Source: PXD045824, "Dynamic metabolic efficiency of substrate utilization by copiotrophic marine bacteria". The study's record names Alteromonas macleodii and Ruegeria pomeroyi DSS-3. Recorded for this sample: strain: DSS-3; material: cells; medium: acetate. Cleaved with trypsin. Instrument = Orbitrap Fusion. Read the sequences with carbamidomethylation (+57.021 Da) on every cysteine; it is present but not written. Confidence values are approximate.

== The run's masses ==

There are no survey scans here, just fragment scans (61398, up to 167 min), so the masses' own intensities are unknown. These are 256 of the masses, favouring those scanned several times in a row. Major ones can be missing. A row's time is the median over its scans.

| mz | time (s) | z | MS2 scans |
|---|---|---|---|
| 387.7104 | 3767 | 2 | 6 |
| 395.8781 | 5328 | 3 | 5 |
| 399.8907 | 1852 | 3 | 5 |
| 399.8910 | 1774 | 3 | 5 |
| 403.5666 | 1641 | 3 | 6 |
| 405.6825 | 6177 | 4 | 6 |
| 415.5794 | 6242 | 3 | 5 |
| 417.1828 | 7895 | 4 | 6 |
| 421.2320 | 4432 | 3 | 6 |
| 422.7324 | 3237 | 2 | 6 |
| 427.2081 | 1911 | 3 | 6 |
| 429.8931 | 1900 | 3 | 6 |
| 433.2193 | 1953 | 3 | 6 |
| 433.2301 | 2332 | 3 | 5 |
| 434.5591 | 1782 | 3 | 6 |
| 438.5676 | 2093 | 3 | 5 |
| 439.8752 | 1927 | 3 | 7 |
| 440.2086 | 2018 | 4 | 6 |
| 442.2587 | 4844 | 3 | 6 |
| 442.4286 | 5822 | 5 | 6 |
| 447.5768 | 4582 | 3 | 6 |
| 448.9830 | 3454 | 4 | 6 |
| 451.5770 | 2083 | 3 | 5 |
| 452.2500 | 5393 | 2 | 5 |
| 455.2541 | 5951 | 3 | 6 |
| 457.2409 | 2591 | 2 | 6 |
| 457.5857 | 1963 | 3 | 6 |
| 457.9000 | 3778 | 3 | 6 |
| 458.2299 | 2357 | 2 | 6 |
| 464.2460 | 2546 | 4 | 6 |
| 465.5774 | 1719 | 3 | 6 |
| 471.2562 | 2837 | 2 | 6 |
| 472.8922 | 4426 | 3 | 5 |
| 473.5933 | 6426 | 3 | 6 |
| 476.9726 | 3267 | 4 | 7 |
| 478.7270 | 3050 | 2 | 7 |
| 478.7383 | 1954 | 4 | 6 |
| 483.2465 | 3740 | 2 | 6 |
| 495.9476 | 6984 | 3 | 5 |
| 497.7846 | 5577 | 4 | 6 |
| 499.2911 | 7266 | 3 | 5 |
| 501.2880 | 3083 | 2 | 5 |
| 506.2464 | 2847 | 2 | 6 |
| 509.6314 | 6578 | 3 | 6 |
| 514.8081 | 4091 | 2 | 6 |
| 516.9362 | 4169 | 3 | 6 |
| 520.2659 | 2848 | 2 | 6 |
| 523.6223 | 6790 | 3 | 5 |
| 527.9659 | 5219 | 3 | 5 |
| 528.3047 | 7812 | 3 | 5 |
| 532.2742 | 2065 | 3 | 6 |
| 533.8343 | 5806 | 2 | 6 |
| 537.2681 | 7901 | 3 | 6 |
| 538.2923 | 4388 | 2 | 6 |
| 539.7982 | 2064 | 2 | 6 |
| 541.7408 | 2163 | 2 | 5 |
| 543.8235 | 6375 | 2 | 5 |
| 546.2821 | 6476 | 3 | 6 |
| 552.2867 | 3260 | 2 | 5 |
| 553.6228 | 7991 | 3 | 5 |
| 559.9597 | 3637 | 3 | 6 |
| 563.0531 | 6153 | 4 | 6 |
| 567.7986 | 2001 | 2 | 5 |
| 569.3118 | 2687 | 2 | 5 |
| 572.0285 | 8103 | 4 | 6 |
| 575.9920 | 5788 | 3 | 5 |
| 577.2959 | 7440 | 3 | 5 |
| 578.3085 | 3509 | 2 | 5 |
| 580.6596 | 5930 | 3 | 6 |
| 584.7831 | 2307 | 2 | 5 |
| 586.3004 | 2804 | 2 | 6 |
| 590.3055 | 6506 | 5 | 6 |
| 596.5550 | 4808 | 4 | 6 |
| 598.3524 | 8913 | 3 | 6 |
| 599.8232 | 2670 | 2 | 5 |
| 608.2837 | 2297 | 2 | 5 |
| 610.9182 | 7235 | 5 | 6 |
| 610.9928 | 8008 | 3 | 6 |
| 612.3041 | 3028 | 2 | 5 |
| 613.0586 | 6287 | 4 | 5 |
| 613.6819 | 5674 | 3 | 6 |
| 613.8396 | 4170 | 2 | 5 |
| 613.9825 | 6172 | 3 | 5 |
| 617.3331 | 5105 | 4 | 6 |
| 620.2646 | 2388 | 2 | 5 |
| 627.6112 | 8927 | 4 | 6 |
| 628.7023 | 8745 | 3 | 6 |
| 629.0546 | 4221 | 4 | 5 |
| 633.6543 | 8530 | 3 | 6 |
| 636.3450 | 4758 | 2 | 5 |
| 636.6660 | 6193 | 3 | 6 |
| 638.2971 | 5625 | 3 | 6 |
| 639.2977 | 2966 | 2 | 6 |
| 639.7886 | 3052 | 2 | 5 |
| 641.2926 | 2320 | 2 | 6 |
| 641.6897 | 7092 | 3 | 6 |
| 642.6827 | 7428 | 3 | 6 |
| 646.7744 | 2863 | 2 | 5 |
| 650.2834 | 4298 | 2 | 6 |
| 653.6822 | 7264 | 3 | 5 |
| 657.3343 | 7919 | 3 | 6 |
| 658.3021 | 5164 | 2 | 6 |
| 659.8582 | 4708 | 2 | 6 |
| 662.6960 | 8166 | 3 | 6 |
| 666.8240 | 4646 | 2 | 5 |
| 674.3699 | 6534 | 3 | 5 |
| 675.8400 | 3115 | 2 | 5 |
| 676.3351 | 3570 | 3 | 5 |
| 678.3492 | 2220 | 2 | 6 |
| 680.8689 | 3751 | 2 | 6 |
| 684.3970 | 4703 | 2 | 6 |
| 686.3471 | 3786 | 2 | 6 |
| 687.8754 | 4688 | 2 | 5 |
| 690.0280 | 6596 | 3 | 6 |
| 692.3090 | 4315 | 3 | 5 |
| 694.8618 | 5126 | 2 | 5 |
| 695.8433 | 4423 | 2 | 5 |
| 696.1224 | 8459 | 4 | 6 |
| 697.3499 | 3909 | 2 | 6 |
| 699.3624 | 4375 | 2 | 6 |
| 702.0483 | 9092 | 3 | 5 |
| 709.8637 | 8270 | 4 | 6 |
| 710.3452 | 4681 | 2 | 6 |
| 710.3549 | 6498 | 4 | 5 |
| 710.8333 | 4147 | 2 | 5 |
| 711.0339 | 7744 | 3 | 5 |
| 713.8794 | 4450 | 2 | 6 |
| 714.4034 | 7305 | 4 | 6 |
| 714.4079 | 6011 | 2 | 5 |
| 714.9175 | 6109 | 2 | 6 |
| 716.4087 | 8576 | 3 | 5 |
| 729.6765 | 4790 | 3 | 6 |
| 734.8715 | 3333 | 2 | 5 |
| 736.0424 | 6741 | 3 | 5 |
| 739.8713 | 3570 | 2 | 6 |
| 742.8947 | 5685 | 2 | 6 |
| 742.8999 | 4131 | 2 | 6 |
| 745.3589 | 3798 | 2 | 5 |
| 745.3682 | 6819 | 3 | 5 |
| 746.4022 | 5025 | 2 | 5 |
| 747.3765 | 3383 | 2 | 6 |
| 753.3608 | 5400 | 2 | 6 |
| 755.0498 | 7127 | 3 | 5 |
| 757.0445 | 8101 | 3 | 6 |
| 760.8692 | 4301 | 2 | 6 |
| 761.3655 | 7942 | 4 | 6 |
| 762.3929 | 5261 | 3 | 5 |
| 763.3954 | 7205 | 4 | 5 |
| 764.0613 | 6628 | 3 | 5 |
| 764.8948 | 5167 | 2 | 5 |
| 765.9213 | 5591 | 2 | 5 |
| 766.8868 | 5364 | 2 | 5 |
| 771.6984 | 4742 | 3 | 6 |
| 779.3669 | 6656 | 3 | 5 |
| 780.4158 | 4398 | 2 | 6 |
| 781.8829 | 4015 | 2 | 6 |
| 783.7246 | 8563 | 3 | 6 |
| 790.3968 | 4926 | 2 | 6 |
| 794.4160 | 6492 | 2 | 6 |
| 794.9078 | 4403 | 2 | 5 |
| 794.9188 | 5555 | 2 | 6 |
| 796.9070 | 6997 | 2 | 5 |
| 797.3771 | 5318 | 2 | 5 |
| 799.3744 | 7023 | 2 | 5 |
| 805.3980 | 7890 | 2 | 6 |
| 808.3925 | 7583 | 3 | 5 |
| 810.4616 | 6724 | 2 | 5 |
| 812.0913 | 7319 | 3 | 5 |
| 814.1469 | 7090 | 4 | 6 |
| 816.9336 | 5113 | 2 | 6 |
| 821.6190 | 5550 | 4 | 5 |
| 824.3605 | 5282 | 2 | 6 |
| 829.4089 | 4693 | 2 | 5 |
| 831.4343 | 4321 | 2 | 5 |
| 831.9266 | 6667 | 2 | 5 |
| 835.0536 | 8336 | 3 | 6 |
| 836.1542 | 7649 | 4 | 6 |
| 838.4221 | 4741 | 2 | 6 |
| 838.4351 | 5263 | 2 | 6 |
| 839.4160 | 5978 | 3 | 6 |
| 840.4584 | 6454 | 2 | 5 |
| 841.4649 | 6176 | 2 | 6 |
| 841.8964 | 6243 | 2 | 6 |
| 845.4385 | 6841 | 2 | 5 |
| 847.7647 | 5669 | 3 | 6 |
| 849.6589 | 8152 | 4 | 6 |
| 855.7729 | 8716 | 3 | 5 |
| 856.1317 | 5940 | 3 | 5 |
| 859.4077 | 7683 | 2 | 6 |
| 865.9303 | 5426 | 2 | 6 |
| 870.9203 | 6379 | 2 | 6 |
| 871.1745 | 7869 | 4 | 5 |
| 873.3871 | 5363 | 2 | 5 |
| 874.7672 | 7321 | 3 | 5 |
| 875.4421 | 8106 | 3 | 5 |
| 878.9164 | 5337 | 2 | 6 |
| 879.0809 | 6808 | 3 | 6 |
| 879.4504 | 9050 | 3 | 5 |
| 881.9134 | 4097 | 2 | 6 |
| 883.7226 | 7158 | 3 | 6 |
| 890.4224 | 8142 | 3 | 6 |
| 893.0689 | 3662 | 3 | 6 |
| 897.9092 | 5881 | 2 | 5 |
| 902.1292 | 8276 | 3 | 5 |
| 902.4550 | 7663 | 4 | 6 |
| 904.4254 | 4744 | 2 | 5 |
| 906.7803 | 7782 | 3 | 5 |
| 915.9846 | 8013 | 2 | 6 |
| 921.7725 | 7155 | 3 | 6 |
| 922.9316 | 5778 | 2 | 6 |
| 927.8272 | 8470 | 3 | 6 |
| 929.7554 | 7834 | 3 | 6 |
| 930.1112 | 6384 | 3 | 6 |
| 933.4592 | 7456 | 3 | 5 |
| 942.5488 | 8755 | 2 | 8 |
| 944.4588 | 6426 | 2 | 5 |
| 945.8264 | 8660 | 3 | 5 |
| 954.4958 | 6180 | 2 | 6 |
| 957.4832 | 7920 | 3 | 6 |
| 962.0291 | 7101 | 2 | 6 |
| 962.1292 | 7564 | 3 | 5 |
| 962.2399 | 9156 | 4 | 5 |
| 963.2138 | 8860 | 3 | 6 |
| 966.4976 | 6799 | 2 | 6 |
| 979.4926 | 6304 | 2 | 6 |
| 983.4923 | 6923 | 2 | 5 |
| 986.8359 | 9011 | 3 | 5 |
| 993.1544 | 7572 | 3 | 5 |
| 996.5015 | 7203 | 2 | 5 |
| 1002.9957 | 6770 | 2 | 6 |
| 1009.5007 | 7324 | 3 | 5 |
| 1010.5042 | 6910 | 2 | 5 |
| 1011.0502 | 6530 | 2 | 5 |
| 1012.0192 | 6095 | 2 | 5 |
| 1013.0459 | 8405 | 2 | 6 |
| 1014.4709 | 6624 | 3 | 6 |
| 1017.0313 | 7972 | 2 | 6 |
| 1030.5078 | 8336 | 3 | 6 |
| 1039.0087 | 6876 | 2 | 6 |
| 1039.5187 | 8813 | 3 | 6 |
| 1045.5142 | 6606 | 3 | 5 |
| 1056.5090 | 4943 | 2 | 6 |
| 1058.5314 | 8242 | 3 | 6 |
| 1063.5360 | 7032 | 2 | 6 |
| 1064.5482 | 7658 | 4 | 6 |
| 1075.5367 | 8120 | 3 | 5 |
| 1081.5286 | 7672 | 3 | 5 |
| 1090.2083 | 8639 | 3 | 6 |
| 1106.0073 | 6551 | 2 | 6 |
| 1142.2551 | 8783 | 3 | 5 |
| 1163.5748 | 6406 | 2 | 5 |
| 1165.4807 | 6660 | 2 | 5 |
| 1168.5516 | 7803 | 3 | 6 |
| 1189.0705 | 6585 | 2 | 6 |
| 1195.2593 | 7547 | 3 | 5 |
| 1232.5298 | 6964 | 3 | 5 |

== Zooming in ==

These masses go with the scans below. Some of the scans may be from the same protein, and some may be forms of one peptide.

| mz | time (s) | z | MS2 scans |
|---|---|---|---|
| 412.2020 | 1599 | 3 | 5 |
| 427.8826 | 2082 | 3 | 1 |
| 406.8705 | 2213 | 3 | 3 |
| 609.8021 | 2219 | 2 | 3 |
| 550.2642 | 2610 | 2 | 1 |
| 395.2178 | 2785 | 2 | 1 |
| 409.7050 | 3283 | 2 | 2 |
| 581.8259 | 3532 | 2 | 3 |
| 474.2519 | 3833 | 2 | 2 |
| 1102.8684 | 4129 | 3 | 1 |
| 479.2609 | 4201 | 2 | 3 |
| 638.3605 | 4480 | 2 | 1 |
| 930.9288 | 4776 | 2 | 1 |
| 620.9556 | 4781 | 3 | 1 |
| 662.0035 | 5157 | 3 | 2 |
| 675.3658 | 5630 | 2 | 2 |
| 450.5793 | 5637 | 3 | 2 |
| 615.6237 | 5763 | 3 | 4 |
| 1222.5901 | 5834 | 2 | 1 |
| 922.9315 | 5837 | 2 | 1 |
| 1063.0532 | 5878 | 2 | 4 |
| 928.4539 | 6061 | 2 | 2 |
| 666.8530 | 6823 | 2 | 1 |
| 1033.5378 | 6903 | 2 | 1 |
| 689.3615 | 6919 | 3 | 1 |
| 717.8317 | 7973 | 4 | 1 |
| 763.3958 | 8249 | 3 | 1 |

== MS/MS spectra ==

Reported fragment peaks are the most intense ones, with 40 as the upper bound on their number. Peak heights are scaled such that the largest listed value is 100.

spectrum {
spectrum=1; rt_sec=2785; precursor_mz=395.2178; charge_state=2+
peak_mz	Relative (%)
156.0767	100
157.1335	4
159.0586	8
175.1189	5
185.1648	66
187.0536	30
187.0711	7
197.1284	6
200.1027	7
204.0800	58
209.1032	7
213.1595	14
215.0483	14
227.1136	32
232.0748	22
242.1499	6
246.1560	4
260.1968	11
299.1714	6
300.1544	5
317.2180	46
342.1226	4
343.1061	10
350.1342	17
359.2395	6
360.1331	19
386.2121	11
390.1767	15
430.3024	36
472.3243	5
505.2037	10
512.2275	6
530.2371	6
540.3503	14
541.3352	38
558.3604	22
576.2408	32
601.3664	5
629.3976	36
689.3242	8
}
Peptide candidates:
#1 CAQLGLK | 99%
Protein: Dihydrolipoyl dehydrogenase (lpdA, Q5LXD1)
Assignments: 200.1027: internal-AQ | 204.0800: a2+ | 232.0748: b2+ | 242.1499: internal-QL | 260.1968: y2+ | 299.1714: internal-QLG | 317.2180: y3+ | 342.1226: b3-H2O+ | 343.1061: b3-NH3+ | 360.1331: b3+ | 386.2121: precursor-H2O++ | 430.3024: y4+ | 512.2275: b5-H2O+ | 530.2371: b5+ | 541.3352: y5-NH3+ | 558.3604: y5+ | 629.3976: y6+

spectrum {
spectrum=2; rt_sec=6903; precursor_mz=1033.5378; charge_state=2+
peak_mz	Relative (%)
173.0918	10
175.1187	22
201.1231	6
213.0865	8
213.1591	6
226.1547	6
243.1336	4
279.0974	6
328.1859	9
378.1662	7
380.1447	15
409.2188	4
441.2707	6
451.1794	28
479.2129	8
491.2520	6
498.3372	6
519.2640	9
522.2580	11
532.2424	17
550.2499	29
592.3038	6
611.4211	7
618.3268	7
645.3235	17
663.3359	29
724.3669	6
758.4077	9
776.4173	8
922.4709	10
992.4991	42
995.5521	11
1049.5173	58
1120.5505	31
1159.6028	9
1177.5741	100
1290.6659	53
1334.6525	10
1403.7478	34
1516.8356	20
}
Peptide candidates:
#1 ATYDVIIIGAGPGGYVCAIR | 99%
Protein: Dihydrolipoyl dehydrogenase (lpdA, Q5LXD1)
Assignments: 173.0918: b2+ | 175.1187: y1+ | 213.1591: internal-VI | 279.0974: internal-YD | 328.1859: internal-DVI | 378.1662: internal-YDV | 380.1447: internal-TYD | 441.2707: internal-DVII | 451.1794: b4+ | 479.2129: internal-TYDV | 491.2520: internal-YDVI | 519.2640: y4+ | 522.2580: a5+ | 532.2424: b5-H2O+ | 550.2499: b5+ | 645.3235: b6-H2O+ | 663.3359: b6+ | 758.4077: b7-H2O+ | 776.4173: b7+ | 992.4991: y9+ | 1049.5173: y10+ | 1120.5505: y11+ | 1177.5741: y12+ | 1290.6659: y13+ | 1403.7478: y14+ | 1516.8356: y15+

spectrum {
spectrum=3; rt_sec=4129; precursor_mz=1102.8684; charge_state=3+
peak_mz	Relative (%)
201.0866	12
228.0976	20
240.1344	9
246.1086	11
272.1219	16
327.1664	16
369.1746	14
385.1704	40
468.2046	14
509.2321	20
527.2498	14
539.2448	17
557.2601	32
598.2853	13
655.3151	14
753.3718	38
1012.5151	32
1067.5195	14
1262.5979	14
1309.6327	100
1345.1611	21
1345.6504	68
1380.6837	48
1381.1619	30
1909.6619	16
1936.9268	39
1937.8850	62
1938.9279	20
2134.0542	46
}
Peptide candidates: unassigned

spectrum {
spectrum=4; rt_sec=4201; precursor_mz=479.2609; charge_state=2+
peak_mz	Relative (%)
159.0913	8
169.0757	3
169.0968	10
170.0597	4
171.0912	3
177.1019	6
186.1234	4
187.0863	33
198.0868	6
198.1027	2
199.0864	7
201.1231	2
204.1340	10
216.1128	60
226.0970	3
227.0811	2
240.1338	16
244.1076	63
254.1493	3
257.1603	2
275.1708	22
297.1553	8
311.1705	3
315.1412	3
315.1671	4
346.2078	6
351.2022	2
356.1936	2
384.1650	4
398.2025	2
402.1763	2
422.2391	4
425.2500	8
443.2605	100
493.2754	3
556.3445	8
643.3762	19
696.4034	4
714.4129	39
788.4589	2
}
Peptide candidates:
#1 GWASIPAAGK | 99%
Protein: Dihydrolipoyl dehydrogenase (lpdA, Q5LXD1)
Assignments: 159.0913: immonium W | 169.0968: internal-PA | 186.1234: y2-H2O+ | 201.1231: internal-SI | 204.1340: y2+ | 216.1128: a2+ | 226.0970: b2-H2O+ | 240.1338: internal-PAA | 244.1076: b2+ | 257.1603: y3-H2O+ | 275.1708: y3+ | 297.1553: internal-PAAG | 315.1412: b3+ | 346.2078: y4+ | 384.1650: b4-H2O+ | 402.1763: b4+ | 443.2605: y5+ | 556.3445: y6+ | 643.3762: y7+ | 696.4034: y8-H2O+ | 714.4129: y8+

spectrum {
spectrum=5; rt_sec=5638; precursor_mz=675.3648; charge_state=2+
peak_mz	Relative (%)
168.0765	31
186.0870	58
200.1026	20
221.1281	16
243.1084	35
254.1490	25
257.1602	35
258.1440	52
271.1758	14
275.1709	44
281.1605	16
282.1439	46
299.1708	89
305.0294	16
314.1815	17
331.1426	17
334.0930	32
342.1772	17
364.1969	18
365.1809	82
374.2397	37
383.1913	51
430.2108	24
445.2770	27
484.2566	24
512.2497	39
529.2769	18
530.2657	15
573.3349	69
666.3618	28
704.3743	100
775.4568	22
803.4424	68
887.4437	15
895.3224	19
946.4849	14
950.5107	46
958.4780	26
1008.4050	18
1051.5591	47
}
Peptide candidates:
#1 QGLTFVMGAAVQK | 99%
Protein: Dihydrolipoyl dehydrogenase (lpdA, Q5LXD1)
Assignments: 168.0765: b2-H2O+ | 186.0870: b2+ | 200.1026: internal-GAA | 257.1602: y2-H2O+ | 258.1440: y2-NH3+ | 271.1758: a3+ | 275.1709: y2+ | 281.1605: b3-H2O+ | 282.1439: b3-NH3+ | 299.1708: b3+ | 331.1426: internal-MGAA | 374.2397: y3+ | 383.1913: b4-NH3+ | 445.2770: y4+ | 529.2769: b5-H2O+ | 530.2657: b5-NH3+ | 573.3349: y6+ | 666.3618: precursor-H2O++ | 704.3743: y7+ | 803.4424: y8+ | 887.4437: b9-H2O+ | 950.5107: y9+ | 958.4780: b10-H2O+ | 1051.5591: y10+

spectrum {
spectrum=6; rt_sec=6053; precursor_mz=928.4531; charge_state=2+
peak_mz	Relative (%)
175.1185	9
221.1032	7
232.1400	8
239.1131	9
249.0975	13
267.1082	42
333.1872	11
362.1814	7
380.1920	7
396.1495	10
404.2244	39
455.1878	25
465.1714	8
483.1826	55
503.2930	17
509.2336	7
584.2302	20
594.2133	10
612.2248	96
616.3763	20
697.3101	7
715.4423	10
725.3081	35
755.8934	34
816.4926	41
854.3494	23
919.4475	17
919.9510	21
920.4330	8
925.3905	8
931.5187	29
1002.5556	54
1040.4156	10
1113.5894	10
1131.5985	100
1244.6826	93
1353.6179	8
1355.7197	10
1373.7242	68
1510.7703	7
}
Peptide candidates:
#1 DTEHEIEADTVLVATGR | 99%
Protein: Dihydrolipoyl dehydrogenase (lpdA, Q5LXD1)
Assignments: 175.1185: y1+ | 232.1400: y2+ | 239.1131: internal-EH-CO | 249.0975: internal-EH-H2O | 267.1082: internal-EH | 333.1872: y3+ | 362.1814: internal-HEI-H2O | 380.1920: internal-HEI | 396.1495: internal-EHE | 404.2244: y4+ | 455.1878: a4+ | 465.1714: b4-H2O+ | 483.1826: b4+ | 503.2930: y5+ | 509.2336: internal-EHEI | 584.2302: a5+ | 594.2133: b5-H2O+ | 612.2248: b5+ | 616.3763: y6+ | 697.3101: a6+ | 715.4423: y7+ | 725.3081: b6+ | 755.8934: y14++ | 816.4926: y8+ | 854.3494: b7+ | 919.4475: precursor-H2O++ | 919.9510: precursor-H2O++ M+1 | 925.3905: b8+ | 931.5187: y9+ | 1002.5556: y10+ | 1040.4156: b9+ | 1113.5894: y11-H2O+ | 1131.5985: y11+ | 1244.6826: y12+ | 1353.6179: b12+ | 1355.7197: y13-H2O+ | 1373.7242: y13+ | 1510.7703: y14+

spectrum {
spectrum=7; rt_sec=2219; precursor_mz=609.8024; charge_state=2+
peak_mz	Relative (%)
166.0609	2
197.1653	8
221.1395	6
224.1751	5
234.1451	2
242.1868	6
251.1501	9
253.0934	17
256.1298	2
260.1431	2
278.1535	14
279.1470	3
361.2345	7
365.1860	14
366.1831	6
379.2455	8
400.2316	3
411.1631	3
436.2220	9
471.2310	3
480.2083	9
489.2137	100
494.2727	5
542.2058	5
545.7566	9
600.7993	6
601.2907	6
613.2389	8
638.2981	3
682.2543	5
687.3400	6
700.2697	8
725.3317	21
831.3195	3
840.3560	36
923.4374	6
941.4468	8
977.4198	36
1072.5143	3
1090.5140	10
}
Peptide candidates:
#1 KIHDSAMASMK | 99%
Protein: Bacterial extracellular solute-binding protein, family 7 (SPO2573, Q5LQB9)
Assignments: 224.1751: b2-H2O+ | 242.1868: b2+ | 251.1501: internal-IH | 253.0934: internal-HD | 260.1431: y2-H2O+ | 278.1535: y2+ | 361.2345: b3-H2O+ | 365.1860: y3+ | 379.2455: b3+ | 411.1631: internal-HDSA | 436.2220: y4+ | 471.2310: b9++ | 480.2083: y9-H2O++ | 489.2137: y9++ | 494.2727: b4+ | 545.7566: y10++ | 600.7993: precursor-H2O++ | 601.2907: precursor-NH3++ | 638.2981: y6+ | 725.3317: y7+ | 840.3560: y8+ | 923.4374: b9-H2O+ | 941.4468: b9+ | 977.4198: y9+ | 1090.5140: y10+

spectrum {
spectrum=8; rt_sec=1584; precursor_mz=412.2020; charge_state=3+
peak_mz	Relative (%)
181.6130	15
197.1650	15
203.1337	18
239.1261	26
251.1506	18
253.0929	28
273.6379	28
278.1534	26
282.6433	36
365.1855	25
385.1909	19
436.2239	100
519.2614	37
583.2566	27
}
Against scan 7, this peptide measures about 15.99 Da heavier. The peaks in common include that scan's y2+, y3+ and y4+.
Peptide candidates:
#1 KIHDSAM[Oxidation]ASMK | 90%
Protein: Bacterial extracellular solute-binding protein, family 7 (SPO2573, Q5LQB9)
Assignments: 181.6130: b3-NH3++ | 239.1261: b4-NH3++ | 251.1506: internal-IH | 253.0929: internal-HD | 278.1534: y2+ | 282.6433: b5-NH3++ | 365.1855: y3+ | 436.2239: y4+ | 519.2614: y5-CH4SO+ | 583.2566: y5+

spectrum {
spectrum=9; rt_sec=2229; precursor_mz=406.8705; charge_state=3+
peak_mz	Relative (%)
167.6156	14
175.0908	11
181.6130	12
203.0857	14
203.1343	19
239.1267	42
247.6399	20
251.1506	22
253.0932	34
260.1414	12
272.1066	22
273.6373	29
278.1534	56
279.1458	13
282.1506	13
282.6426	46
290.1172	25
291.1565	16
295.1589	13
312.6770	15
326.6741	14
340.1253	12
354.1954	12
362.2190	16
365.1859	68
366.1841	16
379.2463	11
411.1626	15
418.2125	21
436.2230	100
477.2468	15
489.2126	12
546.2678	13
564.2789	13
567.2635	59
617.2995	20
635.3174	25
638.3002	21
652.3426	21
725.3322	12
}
Same neutral mass as scan 7, in a different charge state and at about the same time. The peaks in common include that scan's b3+, y2+, y3+, y4+, y6+, y7+ and y9++.
Peptide candidates:
#1 KIHDSAMASMK | 99%
Protein: Bacterial extracellular solute-binding protein, family 7 (SPO2573, Q5LQB9)
Assignments: 175.0908: internal-AM-CO | 181.6130: b3-NH3++ | 203.0857: internal-AM | 239.1267: b4-NH3++ | 247.6399: b4++ | 251.1506: internal-IH | 253.0932: internal-HD | 260.1414: y2-H2O+ | 272.1066: internal-SAM-H2O | 278.1534: y2+ | 282.1506: b5-H2O++ | 282.6426: b5-NH3++ | 290.1172: internal-SAM | 291.1565: b5++ | 326.6741: b6++ | 340.1253: internal-HDS | 362.2190: b3-NH3+ | 365.1859: y3+ | 379.2463: b3+ | 411.1626: internal-HDSA | 418.2125: y4-H2O+ | 436.2230: y4+ | 477.2468: b4-NH3+ | 489.2126: y9++ | 564.2789: b5-NH3+ | 567.2635: y5+ | 635.3174: b6-NH3+ | 638.3002: y6+ | 652.3426: b6+ | 725.3322: y7+

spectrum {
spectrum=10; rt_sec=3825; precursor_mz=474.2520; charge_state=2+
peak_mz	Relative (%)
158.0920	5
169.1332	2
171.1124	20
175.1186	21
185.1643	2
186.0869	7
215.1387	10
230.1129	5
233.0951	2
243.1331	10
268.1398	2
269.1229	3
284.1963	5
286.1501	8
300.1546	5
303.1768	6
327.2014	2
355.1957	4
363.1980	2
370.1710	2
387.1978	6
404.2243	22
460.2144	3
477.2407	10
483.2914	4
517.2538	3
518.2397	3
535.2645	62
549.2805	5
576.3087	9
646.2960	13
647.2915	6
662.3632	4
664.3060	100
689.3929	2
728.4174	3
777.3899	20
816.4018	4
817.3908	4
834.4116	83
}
Peptide candidates:
#1 LGIEMTQR | 99%
Protein: Dihydrolipoyl dehydrogenase (lpdA, Q5LXD1)
Assignments: 158.0920: y1-NH3+ | 171.1124: b2+ | 175.1186: y1+ | 215.1387: internal-IE-CO | 230.1129: internal-TQ | 233.0951: internal-MT | 243.1331: internal-IE | 284.1963: b3+ | 286.1501: y2-NH3+ | 300.1546: internal-GIE | 303.1768: y2+ | 387.1978: y3-NH3+ | 404.2243: y3+ | 517.2538: y4-H2O+ | 518.2397: y4-NH3+ | 535.2645: y4+ | 646.2960: y5-H2O+ | 664.3060: y5+ | 777.3899: y6+ | 816.4018: y7-H2O+ | 817.3908: y7-NH3+ | 834.4116: y7+

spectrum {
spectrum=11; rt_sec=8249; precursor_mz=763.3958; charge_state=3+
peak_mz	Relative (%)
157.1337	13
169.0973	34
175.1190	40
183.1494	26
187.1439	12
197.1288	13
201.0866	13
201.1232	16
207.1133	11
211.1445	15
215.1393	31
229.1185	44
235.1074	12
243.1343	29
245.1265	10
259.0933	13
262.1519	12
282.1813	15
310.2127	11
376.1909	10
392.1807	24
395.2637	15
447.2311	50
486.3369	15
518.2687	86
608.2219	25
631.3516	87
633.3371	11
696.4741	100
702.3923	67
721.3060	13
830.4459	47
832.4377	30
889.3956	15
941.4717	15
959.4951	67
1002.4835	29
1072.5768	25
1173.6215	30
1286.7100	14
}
Peptide candidates:
#1 IDYAEEPAILTIEQALAANSR | 99%
Protein: Aldehyde oxidoreductase molybdenum-binding subunit PaoC (xdhB, Q5LVP7)
Assignments: 169.0973: internal-PA | 175.1190: y1+ | 187.1439: internal-LT-CO | 197.1288: internal-LT-H2O | 201.0866: internal-AE | 201.1232: a2+ | 207.1133: internal-YA-CO | 215.1393: internal-LT | 229.1185: b2+ | 235.1074: internal-YA | 243.1343: internal-IE | 245.1265: y2-NH3+ | 259.0933: internal-EE | 262.1519: y2+ | 282.1813: internal-PAI | 376.1909: y3+ | 392.1807: b3+ | 395.2637: internal-PAIL | 447.2311: y4+ | 518.2687: y5+ | 631.3516: y6+ | 702.3923: y7+ | 721.3060: b6+ | 830.4459: y8+ | 889.3956: b8+ | 941.4717: y9-H2O+ | 959.4951: y9+ | 1002.4835: b9+ | 1072.5768: y10+ | 1173.6215: y11+ | 1286.7100: y12+

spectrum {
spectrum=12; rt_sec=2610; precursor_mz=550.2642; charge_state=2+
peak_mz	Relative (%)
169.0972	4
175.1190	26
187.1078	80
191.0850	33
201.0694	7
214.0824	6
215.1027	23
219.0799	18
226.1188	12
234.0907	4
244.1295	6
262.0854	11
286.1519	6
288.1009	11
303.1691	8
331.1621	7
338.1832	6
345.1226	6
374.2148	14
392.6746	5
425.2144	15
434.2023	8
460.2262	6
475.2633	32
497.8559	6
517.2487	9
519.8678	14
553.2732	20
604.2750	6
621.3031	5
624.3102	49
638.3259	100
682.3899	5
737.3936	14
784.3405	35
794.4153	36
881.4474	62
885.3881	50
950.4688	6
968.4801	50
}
Peptide candidates:
#1 MSSGVYTAQR | 99%
Protein: Bacterial extracellular solute-binding protein, family 7 (SPO2573, Q5LQB9)
Assignments: 175.1190: y1+ | 191.0850: a2+ | 201.0694: b2-H2O+ | 219.0799: b2+ | 226.1188: internal-SGV-H2O | 244.1295: internal-SGV | 286.1519: y2-NH3+ | 288.1009: b3-H2O+ | 331.1621: internal-SSGV | 345.1226: b4-H2O+ | 374.2148: y3+ | 475.2633: y4+ | 621.3031: y5-NH3+ | 638.3259: y5+ | 737.3936: y6+ | 794.4153: y7+ | 881.4474: y8+ | 950.4688: y9-H2O+ | 968.4801: y9+

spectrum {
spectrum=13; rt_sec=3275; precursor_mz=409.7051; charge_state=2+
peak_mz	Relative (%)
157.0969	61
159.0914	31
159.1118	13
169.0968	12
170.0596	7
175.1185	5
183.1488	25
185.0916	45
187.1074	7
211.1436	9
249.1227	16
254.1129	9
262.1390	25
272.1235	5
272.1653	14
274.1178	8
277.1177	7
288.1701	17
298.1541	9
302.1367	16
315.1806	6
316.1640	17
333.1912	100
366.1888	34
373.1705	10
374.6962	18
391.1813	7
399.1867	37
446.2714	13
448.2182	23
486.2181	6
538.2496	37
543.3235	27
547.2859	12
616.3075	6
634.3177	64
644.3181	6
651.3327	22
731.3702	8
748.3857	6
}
Peptide candidates:
#1 SPSVDWK | 99%
Protein: Dihydrolipoyl dehydrogenase (lpdA, Q5LXD1)
Assignments: 157.0969: a2+ | 159.0914: immonium W | 159.1118: internal-SV-CO | 185.0916: b2+ | 187.1074: internal-SV | 254.1129: b3-H2O+ | 272.1235: b3+ | 315.1806: y2-H2O+ | 316.1640: y2-NH3+ | 333.1912: y2+ | 366.1888: y6++ | 399.1867: internal-PSVD | 448.2182: y3+ | 486.2181: b5+ | 547.2859: y4+ | 616.3075: y5-H2O+ | 634.3177: y5+ | 731.3702: y6+
Likely co-fragmented peptide: APIFEDK/2 at m/z 410.22, with 169.0968: b2+ | 262.1390: y2+ | 391.1813: y3+ | 538.2496: y4+ | 651.3327: y5+ | 748.3857: y6+

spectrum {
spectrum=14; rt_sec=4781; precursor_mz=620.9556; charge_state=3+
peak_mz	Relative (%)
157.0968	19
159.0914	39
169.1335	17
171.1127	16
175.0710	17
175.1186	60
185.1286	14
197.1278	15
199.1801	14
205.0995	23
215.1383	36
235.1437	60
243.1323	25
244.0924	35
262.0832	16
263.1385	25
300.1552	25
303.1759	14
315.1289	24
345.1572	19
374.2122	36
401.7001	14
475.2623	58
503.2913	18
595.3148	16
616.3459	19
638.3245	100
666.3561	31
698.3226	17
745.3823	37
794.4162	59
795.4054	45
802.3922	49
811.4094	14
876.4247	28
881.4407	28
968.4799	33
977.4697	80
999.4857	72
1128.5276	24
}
Compared with scan 12, the neutral mass is about 761.33 Da heavier. Recurring here: that scan's y1+, y3+, y4+, y5+, y7+, y8+ and y9+.
Peptide candidates:
#1 SSSAWLNM[Oxidation]SSGVYTAQR | 99%
Protein: Bacterial extracellular solute-binding protein, family 7 (SPO2573, Q5LQB9)
Assignments: 159.0914: immonium W | 175.0710: b2+ | 175.1186: y1+ | 244.0924: b3-H2O+ | 303.1759: y2+ | 315.1289: b4-H2O+ | 345.1572: internal-SAW | 374.2122: y3+ | 475.2623: y4+ | 638.3245: y5+ | 794.4162: y7+ | 881.4407: y8+ | 968.4799: y9+

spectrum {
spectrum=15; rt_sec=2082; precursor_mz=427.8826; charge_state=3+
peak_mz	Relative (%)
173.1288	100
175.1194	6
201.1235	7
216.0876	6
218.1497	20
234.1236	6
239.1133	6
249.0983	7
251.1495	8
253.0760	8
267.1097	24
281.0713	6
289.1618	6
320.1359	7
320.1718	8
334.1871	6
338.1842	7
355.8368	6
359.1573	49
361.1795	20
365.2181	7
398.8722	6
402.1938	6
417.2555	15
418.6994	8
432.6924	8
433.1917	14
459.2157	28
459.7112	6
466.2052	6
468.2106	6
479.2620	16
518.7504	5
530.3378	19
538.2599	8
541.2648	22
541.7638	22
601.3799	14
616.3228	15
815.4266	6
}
Peptide candidates:
#1 SLHEAQHNFAK | 99%
Protein: Dihydrolipoyl dehydrogenase (lpdA, Q5LXD1)
Assignments: 173.1288: a2+ | 201.1235: b2+ | 218.1497: y2+ | 239.1133: internal-HE-CO | 249.0983: internal-HE-H2O | 251.1495: internal-LH | 267.1097: internal-HE | 320.1718: b3-H2O+ | 338.1842: b3+ | 361.1795: y9+++ | 365.2181: y3+ | 398.8722: y10+++ | 402.1938: b7++ | 459.2157: b8++ | 466.2052: internal-HEAQ | 479.2620: y4+ | 538.2599: b5+ | 541.2648: y9++ | 541.7638: y9++ M+1 | 616.3228: y5+ | 815.4266: y7+

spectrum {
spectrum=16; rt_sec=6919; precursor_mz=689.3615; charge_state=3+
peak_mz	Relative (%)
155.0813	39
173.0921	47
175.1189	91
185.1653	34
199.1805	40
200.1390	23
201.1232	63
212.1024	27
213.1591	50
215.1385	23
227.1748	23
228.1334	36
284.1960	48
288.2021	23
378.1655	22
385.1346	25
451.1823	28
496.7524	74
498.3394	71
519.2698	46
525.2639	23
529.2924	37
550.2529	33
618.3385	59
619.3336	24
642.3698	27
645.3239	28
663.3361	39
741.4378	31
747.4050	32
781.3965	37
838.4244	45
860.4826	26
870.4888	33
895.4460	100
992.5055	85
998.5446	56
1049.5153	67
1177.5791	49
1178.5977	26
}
Same neutral mass as scan 2, in a different charge state and at about the same time. Recurring here: scan 2's b4+, b5+, b6+, y1+, y4+, y9+, y10+ and y12+.
Peptide candidates:
#1 ATYDVIIIGAGPGGYVCAIR | 99%
Protein: Dihydrolipoyl dehydrogenase (lpdA, Q5LXD1)
Assignments: 155.0813: b2-H2O+ | 173.0921: b2+ | 175.1189: y1+ | 185.1653: internal-VI-CO | 199.1805: internal-II-CO | 212.1024: internal-GPG | 213.1591: internal-VI | 227.1748: internal-II | 284.1960: internal-IIG | 288.2021: y2+ | 378.1655: internal-YDV | 451.1823: b4+ | 496.7524: y9++ | 519.2698: y4+ | 525.2639: y10++ | 550.2529: b5+ | 618.3385: y5+ | 645.3239: b6-H2O+ | 663.3361: b6+ | 781.3965: y6+ | 838.4244: y7+ | 895.4460: y8+ | 992.5055: y9+ | 1049.5153: y10+ | 1177.5791: y12+

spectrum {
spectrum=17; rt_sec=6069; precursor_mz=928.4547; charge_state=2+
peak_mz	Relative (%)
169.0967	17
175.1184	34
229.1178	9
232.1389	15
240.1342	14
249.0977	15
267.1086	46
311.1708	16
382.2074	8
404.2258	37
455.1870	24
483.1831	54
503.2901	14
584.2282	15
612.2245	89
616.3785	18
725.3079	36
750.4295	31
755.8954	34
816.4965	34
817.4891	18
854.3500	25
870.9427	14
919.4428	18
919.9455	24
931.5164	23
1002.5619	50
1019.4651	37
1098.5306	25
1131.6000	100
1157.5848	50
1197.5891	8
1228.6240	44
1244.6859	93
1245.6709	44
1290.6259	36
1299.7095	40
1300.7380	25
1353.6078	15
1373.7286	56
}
The same precursor as scan 6 and at about the same time. Shared peaks include scan 6's y6+, y8+, y9+, y10+, y11+, y12+, y13+ and y14++.
Peptide candidates:
#1 DTEHEIEADTVLVATGR | 99%
Protein: Dihydrolipoyl dehydrogenase (lpdA, Q5LXD1)
Assignments: 175.1184: y1+ | 232.1389: y2+ | 249.0977: internal-EH-H2O | 267.1086: internal-EH | 404.2258: y4+ | 455.1870: a4+ | 483.1831: b4+ | 503.2901: y5+ | 584.2282: a5+ | 612.2245: b5+ | 616.3785: y6+ | 725.3079: b6+ | 755.8954: y14++ | 816.4965: y8+ | 854.3500: b7+ | 870.9427: y16++ | 919.4428: precursor-H2O++ | 919.9455: precursor-NH3++ | 931.5164: y9+ | 1002.5619: y10+ | 1131.6000: y11+ | 1244.6859: y12+ | 1353.6078: b12+ | 1373.7286: y13+

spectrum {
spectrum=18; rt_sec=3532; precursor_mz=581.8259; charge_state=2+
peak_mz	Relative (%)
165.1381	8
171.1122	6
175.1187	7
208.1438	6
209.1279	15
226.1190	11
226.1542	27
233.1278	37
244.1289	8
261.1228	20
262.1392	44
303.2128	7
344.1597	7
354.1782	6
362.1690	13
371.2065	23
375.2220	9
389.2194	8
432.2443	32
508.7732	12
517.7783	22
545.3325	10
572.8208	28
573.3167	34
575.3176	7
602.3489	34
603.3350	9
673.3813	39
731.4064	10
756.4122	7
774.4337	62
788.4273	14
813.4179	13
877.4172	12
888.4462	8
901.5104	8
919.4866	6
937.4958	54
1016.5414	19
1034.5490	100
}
Peptide candidates:
#1 KPYTAGLGLDK | 99%
Protein: Dihydrolipoyl dehydrogenase (lpdA, Q5LXD1)
Assignments: 171.1122: internal-GL | 208.1438: b2-H2O+ | 209.1279: b2-NH3+ | 226.1542: b2+ | 233.1278: internal-PY-CO | 244.1289: y2-H2O+ | 261.1228: internal-PY | 262.1392: y2+ | 344.1597: internal-PYT-H2O | 362.1690: internal-PYT | 371.2065: b3-H2O+ | 375.2220: y3+ | 389.2194: b3+ | 432.2443: y4+ | 508.7732: b10++ | 517.7783: y10++ | 545.3325: y5+ | 572.8208: precursor-H2O++ | 573.3167: precursor-NH3++ | 602.3489: y6+ | 673.3813: y7+ | 731.4064: b7+ | 774.4337: y8+ | 788.4273: b8+ | 901.5104: b9+ | 919.4866: y9-H2O+ | 937.4958: y9+ | 1016.5414: b10+ | 1034.5490: y10+

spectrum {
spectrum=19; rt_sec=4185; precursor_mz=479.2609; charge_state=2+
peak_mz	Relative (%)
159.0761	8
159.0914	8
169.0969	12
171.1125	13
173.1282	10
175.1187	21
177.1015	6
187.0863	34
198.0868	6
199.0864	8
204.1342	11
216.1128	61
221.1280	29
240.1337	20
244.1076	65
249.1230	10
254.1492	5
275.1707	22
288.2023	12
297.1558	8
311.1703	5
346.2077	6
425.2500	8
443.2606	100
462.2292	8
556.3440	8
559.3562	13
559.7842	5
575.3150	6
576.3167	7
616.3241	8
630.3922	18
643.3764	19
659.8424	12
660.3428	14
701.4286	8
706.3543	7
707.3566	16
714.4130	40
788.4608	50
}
The same precursor as scan 4 and at about the same time. Shared peaks include scan 4's b2+, y2+, y3+, y4+, y5+, y6+, y7+ and y8+.
Peptide candidates:
#1 GWASIPAAGK | 99%
Protein: Dihydrolipoyl dehydrogenase (lpdA, Q5LXD1)
Assignments: 159.0761: internal-AS | 159.0914: immonium W | 169.0969: internal-PA | 204.1342: y2+ | 216.1128: a2+ | 240.1337: internal-PAA | 244.1076: b2+ | 275.1707: y3+ | 297.1558: internal-PAAG | 346.2077: y4+ | 443.2606: y5+ | 556.3440: y6+ | 643.3764: y7+ | 714.4130: y8+
Likely co-fragmented peptide: AVSAASLALR/2 at m/z 479.79, with 171.1125: b2+ | 175.1187: y1+ | 288.2023: y2+ | 559.3562: y5+ | 630.3922: y6+ | 701.4286: y7+ | 788.4608: y8+

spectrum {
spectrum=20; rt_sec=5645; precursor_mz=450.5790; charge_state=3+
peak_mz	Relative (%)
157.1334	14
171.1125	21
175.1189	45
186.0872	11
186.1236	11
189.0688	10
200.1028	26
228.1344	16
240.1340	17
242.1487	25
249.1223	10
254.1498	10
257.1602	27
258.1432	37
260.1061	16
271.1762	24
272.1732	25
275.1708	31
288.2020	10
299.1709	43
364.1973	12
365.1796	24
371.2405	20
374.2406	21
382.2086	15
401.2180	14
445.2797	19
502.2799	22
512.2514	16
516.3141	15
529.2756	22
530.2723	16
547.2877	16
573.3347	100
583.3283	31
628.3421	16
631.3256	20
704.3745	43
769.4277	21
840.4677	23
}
The same neutral mass as scan 5, in a different charge state and at about the same time. The peaks in common include scan 5's b2+, b3+, y2+, y3+, y4+, y6+ and y7+.
Peptide candidates:
#1 QGLTFVMGAAVQK | 99%
Protein: Dihydrolipoyl dehydrogenase (lpdA, Q5LXD1)
Assignments: 171.1125: internal-GL | 186.0872: b2+ | 189.0688: internal-MG | 200.1028: internal-GAA | 228.1344: internal-VQ | 242.1487: internal-AAV | 249.1223: internal-TF | 257.1602: y2-H2O+ | 258.1432: y2-NH3+ | 260.1061: internal-MGA | 271.1762: a3+ | 275.1708: y2+ | 299.1709: b3+ | 374.2406: y3+ | 382.2086: b4-H2O+ | 445.2797: y4+ | 516.3141: y5+ | 529.2756: b5-H2O+ | 547.2877: b5+ | 573.3347: y6+ | 628.3421: b6-H2O+ | 704.3745: y7+

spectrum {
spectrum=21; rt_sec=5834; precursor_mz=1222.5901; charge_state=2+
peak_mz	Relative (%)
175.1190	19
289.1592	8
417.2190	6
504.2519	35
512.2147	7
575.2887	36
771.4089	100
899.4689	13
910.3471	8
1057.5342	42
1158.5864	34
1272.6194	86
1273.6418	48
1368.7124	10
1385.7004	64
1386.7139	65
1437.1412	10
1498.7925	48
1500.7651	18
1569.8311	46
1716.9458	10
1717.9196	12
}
Peptide candidates:
#1 STYGTGCFALLNTGTQPVASQNR isolated at M+1 | 90%
Protein: Glycerol kinase (glpK, Q5LWR1)
Assignments: 175.1190: y1+ | 289.1592: y2+ | 417.2190: y3+ | 504.2519: y4+ | 575.2887: y5+ | 771.4089: y7+ | 899.4689: y8+ | 1057.5342: y10+ | 1158.5864: y11+ | 1272.6194: y12+ | 1385.7004: y13+ | 1386.7139: y13+ M+1 | 1498.7925: y14+ | 1569.8311: y15+

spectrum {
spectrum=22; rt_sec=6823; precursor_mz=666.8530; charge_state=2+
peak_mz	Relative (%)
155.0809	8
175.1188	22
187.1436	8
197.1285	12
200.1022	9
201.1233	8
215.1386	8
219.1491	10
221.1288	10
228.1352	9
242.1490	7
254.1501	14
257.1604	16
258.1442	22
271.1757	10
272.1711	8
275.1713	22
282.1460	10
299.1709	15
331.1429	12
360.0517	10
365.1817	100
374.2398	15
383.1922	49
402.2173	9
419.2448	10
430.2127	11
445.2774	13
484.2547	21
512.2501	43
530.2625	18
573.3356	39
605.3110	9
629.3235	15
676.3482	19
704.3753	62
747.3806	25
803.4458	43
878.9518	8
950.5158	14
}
Relative to scan 5, this peptide measures about 17.02 Da lighter. Recurring here: that scan's y2+, y3+, y4+, y6+, y7+, y8+ and y9+. Moved by the same mass: scan 5's b3+ to 282.1460.
Peptide candidates:
#1 [Gln->pyro-Glu]-QGLTFVMGAAVQK | 99%
Protein: Dihydrolipoyl dehydrogenase (lpdA, Q5LXD1)
Assignments: 187.1436: internal-LT-CO | 197.1285: internal-LT-H2O | 200.1022: internal-GAA | 215.1386: internal-LT | 228.1352: internal-VQ | 242.1490: internal-AAV | 254.1501: a3+ | 257.1604: y2-H2O+ | 258.1442: y2-NH3+ | 275.1713: y2+ | 282.1460: b3+ | 299.1709: internal-AVQ | 331.1429: internal-MGAA | 365.1817: b4-H2O+ | 374.2398: y3+ | 383.1922: b4+ | 445.2774: y4+ | 512.2501: b5-H2O+ | 530.2625: b5+ | 573.3356: y6+ | 629.3235: b6+ | 704.3753: y7+ | 803.4458: y8+ | 950.5158: y9+

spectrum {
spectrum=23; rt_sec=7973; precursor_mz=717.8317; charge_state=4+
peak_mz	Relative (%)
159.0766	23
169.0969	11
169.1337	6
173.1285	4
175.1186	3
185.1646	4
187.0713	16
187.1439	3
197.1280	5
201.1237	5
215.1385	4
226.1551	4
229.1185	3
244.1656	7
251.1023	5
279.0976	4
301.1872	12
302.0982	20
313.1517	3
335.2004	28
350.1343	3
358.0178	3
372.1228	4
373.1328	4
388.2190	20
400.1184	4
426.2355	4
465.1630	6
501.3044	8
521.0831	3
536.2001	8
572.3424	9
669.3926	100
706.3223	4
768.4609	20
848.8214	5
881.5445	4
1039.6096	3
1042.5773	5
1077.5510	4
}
Peptide candidates: unidentified

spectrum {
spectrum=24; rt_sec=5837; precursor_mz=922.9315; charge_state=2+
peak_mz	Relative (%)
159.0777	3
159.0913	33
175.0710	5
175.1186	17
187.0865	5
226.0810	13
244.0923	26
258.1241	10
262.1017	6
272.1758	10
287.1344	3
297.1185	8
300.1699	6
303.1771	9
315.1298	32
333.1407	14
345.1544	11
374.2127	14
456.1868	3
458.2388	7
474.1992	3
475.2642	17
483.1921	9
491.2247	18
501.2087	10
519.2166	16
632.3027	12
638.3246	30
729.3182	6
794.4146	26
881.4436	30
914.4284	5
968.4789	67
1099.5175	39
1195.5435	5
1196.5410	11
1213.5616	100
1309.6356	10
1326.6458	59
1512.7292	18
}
Relative to scan 14, the neutral mass is about 16.00 Da lighter. The peaks in common include that scan's y1+, y2+, y3+, y4+, y5+, y7+, y8+ and y9+.
Peptide candidates:
#1 SSSAWLNMSSGVYTAQR | 99%
Protein: Bacterial extracellular solute-binding protein, family 7 (SPO2573, Q5LQB9)
Assignments: 159.0777: internal-SA | 159.0913: immonium W | 175.0710: b2+ | 175.1186: y1+ | 244.0923: b3-H2O+ | 258.1241: internal-AW | 262.1017: b3+ | 272.1758: internal-WL-CO | 300.1699: internal-WL | 303.1771: y2+ | 315.1298: b4-H2O+ | 333.1407: b4+ | 345.1544: internal-SAW | 374.2127: y3+ | 458.2388: y4-NH3+ | 475.2642: y4+ | 491.2247: a5+ | 501.2087: b5-H2O+ | 519.2166: b5+ | 632.3027: b6+ | 638.3246: y5+ | 729.3182: b7-NH3+ | 794.4146: y7+ | 881.4436: y8+ | 968.4789: y9+ | 1099.5175: y10+ | 1195.5435: y11-H2O+ | 1196.5410: y11-NH3+ | 1213.5616: y11+ | 1326.6458: y12+ | 1512.7292: y13+

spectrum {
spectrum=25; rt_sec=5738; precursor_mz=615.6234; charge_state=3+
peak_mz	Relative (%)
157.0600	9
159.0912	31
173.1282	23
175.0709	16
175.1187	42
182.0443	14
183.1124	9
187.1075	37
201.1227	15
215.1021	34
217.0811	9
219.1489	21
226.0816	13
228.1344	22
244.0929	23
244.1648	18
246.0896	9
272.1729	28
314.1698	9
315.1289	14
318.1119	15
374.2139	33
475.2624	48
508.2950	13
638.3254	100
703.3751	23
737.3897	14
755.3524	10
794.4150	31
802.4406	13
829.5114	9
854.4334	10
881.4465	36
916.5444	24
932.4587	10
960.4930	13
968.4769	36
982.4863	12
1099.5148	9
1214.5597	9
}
Same neutral mass as scan 24, in a different charge state, but 2 min earlier. Recurring here: that scan's y1+, y3+, y4+, y5+, y7+, y8+, y9+ and y10+.
Peptide candidates:
#1 SSSAWLNMSSGVYTAQR | 99%
Protein: Bacterial extracellular solute-binding protein, family 7 (SPO2573, Q5LQB9)
Assignments: 157.0600: b2-H2O+ | 159.0912: immonium W | 175.0709: b2+ | 175.1187: y1+ | 228.1344: internal-LN | 244.0929: b3-H2O+ | 246.0896: internal-NM | 315.1289: b4-H2O+ | 374.2139: y3+ | 475.2624: y4+ | 638.3254: y5+ | 737.3897: y6+ | 794.4150: y7+ | 881.4465: y8+ | 968.4769: y9+ | 1099.5148: y10+

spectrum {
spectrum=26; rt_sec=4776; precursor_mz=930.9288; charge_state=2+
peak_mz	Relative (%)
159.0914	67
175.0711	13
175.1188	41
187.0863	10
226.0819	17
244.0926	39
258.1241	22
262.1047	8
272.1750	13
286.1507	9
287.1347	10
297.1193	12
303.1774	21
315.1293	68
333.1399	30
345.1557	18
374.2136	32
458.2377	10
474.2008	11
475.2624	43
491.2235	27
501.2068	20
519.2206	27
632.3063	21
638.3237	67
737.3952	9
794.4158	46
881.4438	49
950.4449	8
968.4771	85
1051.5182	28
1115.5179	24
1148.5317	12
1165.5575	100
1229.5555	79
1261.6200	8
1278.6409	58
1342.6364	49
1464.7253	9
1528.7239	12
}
Same neutral mass as scan 14, at another charge and at about the same time. The peaks in common include that scan's y1+, y2+, y3+, y4+, y5+, y7+, y8+ and y9+.
Peptide candidates:
#1 SSSAWLNM[Oxidation]SSGVYTAQR | 99%
Protein: Bacterial extracellular solute-binding protein, family 7 (SPO2573, Q5LQB9)
Assignments: 159.0914: immonium W | 175.0711: b2+ | 175.1188: y1+ | 244.0926: b3-H2O+ | 258.1241: internal-AW | 262.1047: b3+ | 286.1507: y2-NH3+ | 303.1774: y2+ | 315.1293: b4-H2O+ | 333.1399: b4+ | 345.1557: internal-SAW | 374.2136: y3+ | 458.2377: y4-NH3+ | 475.2624: y4+ | 491.2235: a5+ | 501.2068: b5-H2O+ | 519.2206: b5+ | 632.3063: b6+ | 638.3237: y5+ | 737.3952: y6+ | 794.4158: y7+ | 881.4438: y8+ | 968.4771: y9+ | 1051.5182: y10-CH4SO+ | 1115.5179: y10+ | 1165.5575: y11-CH4SO+ | 1229.5555: y11+ | 1278.6409: y12-CH4SO+ | 1342.6364: y12+ | 1464.7253: y13-CH4SO+ | 1528.7239: y13+

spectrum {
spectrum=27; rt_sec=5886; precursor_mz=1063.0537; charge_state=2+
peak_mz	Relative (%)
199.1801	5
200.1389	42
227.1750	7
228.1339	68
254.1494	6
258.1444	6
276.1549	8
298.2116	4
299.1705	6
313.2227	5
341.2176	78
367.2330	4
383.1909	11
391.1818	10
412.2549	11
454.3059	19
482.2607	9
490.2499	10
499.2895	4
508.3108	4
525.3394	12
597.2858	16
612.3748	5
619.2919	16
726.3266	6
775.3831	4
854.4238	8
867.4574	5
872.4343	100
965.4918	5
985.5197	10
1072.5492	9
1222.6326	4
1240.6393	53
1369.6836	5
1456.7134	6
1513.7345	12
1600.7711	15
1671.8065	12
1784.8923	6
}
Peptide candidates:
#1 NIIIASGSEPASLPGVEVDEK | 99%
Protein: Dihydrolipoyl dehydrogenase (lpdA, Q5LXD1)
Assignments: 199.1801: internal-II-CO | 200.1389: a2+ | 227.1750: internal-II | 228.1339: b2+ | 254.1494: internal-PGV | 258.1444: y2-H2O+ | 276.1549: y2+ | 298.2116: internal-IIA | 313.2227: a3+ | 341.2176: b3+ | 367.2330: internal-LPGV | 383.1909: internal-PGVE | 391.1818: y3+ | 454.3059: b4+ | 482.2607: internal-PGVEV | 490.2499: y4+ | 508.3108: b5-NH3+ | 525.3394: b5+ | 597.2858: internal-PGVEVD | 612.3748: b6+ | 619.2919: y5+ | 775.3831: y7+ | 854.4238: y8-H2O+ | 867.4574: b9-H2O+ | 872.4343: y8+ | 965.4918: b10-NH3+ | 985.5197: y9+ | 1072.5492: y10+ | 1222.6326: y12-H2O+ | 1240.6393: y12+ | 1369.6836: y13+ | 1456.7134: y14+ | 1513.7345: y15+ | 1600.7711: y16+ | 1671.8065: y17+ | 1784.8923: y18+

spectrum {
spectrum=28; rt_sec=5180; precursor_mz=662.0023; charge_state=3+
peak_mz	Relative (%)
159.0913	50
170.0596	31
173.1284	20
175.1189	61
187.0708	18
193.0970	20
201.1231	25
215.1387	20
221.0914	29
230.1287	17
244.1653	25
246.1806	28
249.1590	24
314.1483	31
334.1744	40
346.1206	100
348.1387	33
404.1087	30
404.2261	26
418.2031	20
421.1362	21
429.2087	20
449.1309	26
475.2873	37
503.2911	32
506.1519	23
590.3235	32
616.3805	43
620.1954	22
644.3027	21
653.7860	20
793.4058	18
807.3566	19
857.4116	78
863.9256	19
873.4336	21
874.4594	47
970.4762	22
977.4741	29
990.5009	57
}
Relative to scan 17, this peptide measures about 128.09 Da heavier. Recurring here: scan 17's y1+, y4+, y5+ and y6+.
Peptide candidates:
#1 KDTEHEIEADTVLVATGR | 60%
Protein: Dihydrolipoyl dehydrogenase (lpdA, Q5LXD1), if the peptide is right
Assignments: 175.1189: y1+ | 404.2261: y4+ | 418.2031: b7-H2O++ | 503.2911: y5+ | 616.3805: y6+

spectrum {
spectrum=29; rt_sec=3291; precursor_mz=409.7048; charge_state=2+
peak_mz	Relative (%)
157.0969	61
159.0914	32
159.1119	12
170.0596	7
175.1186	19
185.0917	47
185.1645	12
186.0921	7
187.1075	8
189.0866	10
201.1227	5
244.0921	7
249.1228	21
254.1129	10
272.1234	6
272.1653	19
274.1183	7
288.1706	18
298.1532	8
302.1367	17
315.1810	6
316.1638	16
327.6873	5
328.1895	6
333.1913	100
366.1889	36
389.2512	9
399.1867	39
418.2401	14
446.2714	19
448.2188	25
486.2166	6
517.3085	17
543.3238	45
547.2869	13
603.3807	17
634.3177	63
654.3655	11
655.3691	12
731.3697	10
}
The same precursor as scan 13 and at about the same time. The peaks in common include scan 13's b3+, b5+, y2+, y3+, y4+, y5+, y6+ and y6++.
Peptide candidates:
#1 SPSVDWK | 99%
Protein: Dihydrolipoyl dehydrogenase (lpdA, Q5LXD1)
Assignments: 157.0969: a2+ | 159.0914: immonium W | 159.1119: internal-SV-CO | 185.0917: b2+ | 187.1075: internal-SV | 254.1129: b3-H2O+ | 272.1234: b3+ | 302.1367: internal-SVD | 315.1810: y2-H2O+ | 316.1638: y2-NH3+ | 333.1913: y2+ | 366.1889: y6++ | 399.1867: internal-PSVD | 448.2188: y3+ | 486.2166: b5+ | 547.2869: y4+ | 634.3177: y5+ | 731.3697: y6+

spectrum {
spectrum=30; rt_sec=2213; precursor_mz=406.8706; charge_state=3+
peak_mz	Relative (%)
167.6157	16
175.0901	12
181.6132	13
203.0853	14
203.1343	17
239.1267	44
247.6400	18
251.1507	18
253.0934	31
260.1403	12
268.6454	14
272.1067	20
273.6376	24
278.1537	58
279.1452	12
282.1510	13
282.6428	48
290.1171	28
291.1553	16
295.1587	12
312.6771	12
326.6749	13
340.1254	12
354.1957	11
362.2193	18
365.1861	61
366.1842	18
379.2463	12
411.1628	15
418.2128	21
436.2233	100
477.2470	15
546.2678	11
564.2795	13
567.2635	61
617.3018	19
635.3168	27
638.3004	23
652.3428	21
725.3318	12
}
Same neutral mass as scan 7, in a different charge state and at about the same time. Shared peaks include that scan's b3+, y2+, y3+, y4+, y6+ and y7+.
Peptide candidates:
#1 KIHDSAMASMK | 99%
Protein: Bacterial extracellular solute-binding protein, family 7 (SPO2573, Q5LQB9)
Assignments: 175.0901: internal-AM-CO | 181.6132: b3-NH3++ | 203.0853: internal-AM | 239.1267: b4-NH3++ | 247.6400: b4++ | 251.1507: internal-IH | 253.0934: internal-HD | 272.1067: internal-SAM-H2O | 278.1537: y2+ | 282.1510: b5-H2O++ | 282.6428: b5-NH3++ | 290.1171: internal-SAM | 291.1553: b5++ | 326.6749: b6++ | 340.1254: internal-HDS | 362.2193: b3-NH3+ | 365.1861: y3+ | 379.2463: b3+ | 411.1628: internal-HDSA | 418.2128: y4-H2O+ | 436.2233: y4+ | 477.2470: b4-NH3+ | 564.2795: b5-NH3+ | 567.2635: y5+ | 635.3168: b6-NH3+ | 638.3004: y6+ | 652.3428: b6+ | 725.3318: y7+

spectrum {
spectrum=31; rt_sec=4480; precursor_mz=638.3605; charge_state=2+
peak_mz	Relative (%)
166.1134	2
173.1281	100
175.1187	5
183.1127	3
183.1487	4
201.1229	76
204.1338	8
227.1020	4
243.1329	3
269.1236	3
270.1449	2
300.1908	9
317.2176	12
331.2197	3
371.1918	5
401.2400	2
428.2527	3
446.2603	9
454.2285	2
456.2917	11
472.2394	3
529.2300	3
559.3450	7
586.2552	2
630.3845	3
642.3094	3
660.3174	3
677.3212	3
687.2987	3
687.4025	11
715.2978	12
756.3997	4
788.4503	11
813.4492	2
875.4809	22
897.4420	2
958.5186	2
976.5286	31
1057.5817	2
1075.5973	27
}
Peptide candidates:
#1 TVVTSTGALELGK | 99%
Protein: Dihydrolipoyl dehydrogenase (lpdA, Q5LXD1)
Assignments: 173.1281: a2+ | 183.1127: b2-H2O+ | 201.1229: b2+ | 204.1338: y2+ | 243.1329: internal-LE | 300.1908: b3+ | 317.2176: y3+ | 371.1918: internal-GALE | 401.2400: b4+ | 428.2527: y4-H2O+ | 446.2603: y4+ | 559.3450: y5+ | 630.3845: y6+ | 687.4025: y7+ | 788.4503: y8+ | 875.4809: y9+ | 958.5186: y10-H2O+ | 976.5286: y10+ | 1057.5817: y11-H2O+ | 1075.5973: y11+

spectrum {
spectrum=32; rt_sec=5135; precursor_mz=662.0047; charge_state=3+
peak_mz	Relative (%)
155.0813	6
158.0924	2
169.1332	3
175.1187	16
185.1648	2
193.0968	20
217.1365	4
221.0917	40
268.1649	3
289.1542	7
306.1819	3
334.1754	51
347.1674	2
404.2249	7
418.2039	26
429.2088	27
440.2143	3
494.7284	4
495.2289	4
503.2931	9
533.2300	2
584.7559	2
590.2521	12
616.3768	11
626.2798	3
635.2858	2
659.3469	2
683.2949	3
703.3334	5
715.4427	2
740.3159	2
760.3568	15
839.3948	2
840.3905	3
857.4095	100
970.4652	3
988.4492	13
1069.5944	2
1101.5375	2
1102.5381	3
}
Compared with scan 17, this peptide measures about 128.10 Da heavier. Recurring here: scan 17's y1+, y4+, y5+ and y6+. Shifted by that mass: that scan's b5+ to 740.3159 (b6+ here).
Peptide candidates:
#1 KDTEHEIEADTVLVATGR | 90%
Protein: Dihydrolipoyl dehydrogenase (lpdA, Q5LXD1)
Assignments: 158.0924: y1-NH3+ | 175.1187: y1+ | 404.2249: y4+ | 418.2039: b7-H2O++ | 503.2931: y5+ | 584.7559: b10++ | 616.3768: y6+ | 626.2798: b11-H2O++ | 635.2858: b11++ | 715.4427: y7+ | 740.3159: b6+
Likely co-fragmented peptide: GYIMPGLGDAGDR/2 at m/z 661.31, with 221.0917: b2+ | 334.1754: b3+ | 347.1674: y3+ | 533.2300: y5+ | 590.2521: y6+ | 703.3334: y7+ | 760.3568: y8+ | 857.4095: y9+ | 988.4492: y10+ | 1101.5375: y11+

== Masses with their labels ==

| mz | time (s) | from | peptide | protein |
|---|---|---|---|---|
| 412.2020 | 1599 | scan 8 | KIHDSAM[Oxidation]ASMK | Bacterial extracellular solute-binding protein, family 7 (Q5LQB9) |
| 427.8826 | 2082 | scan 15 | SLHEAQHNFAK | lpdA |
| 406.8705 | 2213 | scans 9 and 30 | KIHDSAMASMK | Bacterial extracellular solute-binding protein, family 7 (Q5LQB9) |
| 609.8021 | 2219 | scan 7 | KIHDSAMASMK | Bacterial extracellular solute-binding protein, family 7 (Q5LQB9) |
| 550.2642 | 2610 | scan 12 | MSSGVYTAQR | Bacterial extracellular solute-binding protein, family 7 (Q5LQB9) |
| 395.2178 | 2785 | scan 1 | CAQLGLK | lpdA |
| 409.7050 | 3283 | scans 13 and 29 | SPSVDWK | lpdA |
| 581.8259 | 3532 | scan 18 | KPYTAGLGLDK | lpdA |
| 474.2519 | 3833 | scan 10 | LGIEMTQR | lpdA |
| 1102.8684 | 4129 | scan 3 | unknown | - |
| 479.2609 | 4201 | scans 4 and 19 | GWASIPAAGK | lpdA |
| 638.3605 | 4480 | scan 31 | TVVTSTGALELGK | lpdA |
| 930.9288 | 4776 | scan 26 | SSSAWLNM[Oxidation]SSGVYTAQR | Bacterial extracellular solute-binding protein, family 7 (Q5LQB9) |
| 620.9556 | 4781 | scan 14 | SSSAWLNM[Oxidation]SSGVYTAQR | Bacterial extracellular solute-binding protein, family 7 (Q5LQB9) |
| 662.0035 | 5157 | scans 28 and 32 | KDTEHEIEADTVLVATGR | lpdA |
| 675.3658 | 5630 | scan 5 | QGLTFVMGAAVQK | lpdA |
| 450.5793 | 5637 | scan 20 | QGLTFVMGAAVQK | lpdA |
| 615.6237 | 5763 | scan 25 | SSSAWLNMSSGVYTAQR | Bacterial extracellular solute-binding protein, family 7 (Q5LQB9) |
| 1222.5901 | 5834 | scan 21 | STYGTGCFALLNTGTQPVASQNR isolated at M+1 | glpK |
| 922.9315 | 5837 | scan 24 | SSSAWLNMSSGVYTAQR | Bacterial extracellular solute-binding protein, family 7 (Q5LQB9) |
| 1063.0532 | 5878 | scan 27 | NIIIASGSEPASLPGVEVDEK | lpdA |
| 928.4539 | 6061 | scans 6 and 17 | DTEHEIEADTVLVATGR | lpdA |
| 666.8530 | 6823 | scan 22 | [Gln->pyro-Glu]-QGLTFVMGAAVQK | lpdA |
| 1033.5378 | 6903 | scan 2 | ATYDVIIIGAGPGGYVCAIR | lpdA |
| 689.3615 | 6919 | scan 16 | ATYDVIIIGAGPGGYVCAIR | lpdA |
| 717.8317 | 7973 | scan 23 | unknown | - |
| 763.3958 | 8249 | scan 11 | IDYAEEPAILTIEQALAANSR | xdhB |

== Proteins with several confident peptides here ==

- Scans 1, 2, 4, 5, 6, 10, 13, 15, 16, 17, 18, 19, 20, 22, 27, 29, 31 and 32: 12 peptides of Dihydrolipoyl dehydrogenase (lpdA, Q5LXD1). These scans cover residues 2-28, 59-69, 76-82, 113-122, 134-167, 223-235 and 252-288 of its 462 residues. Scan 28 may belong here too.
- Scans 7, 8, 9, 12, 14, 24, 25, 26 and 30: 3 peptides of Bacterial extracellular solute-binding protein, family 7 (SPO2573, Q5LQB9). These scans cover residues 329-356 of its 361 residues.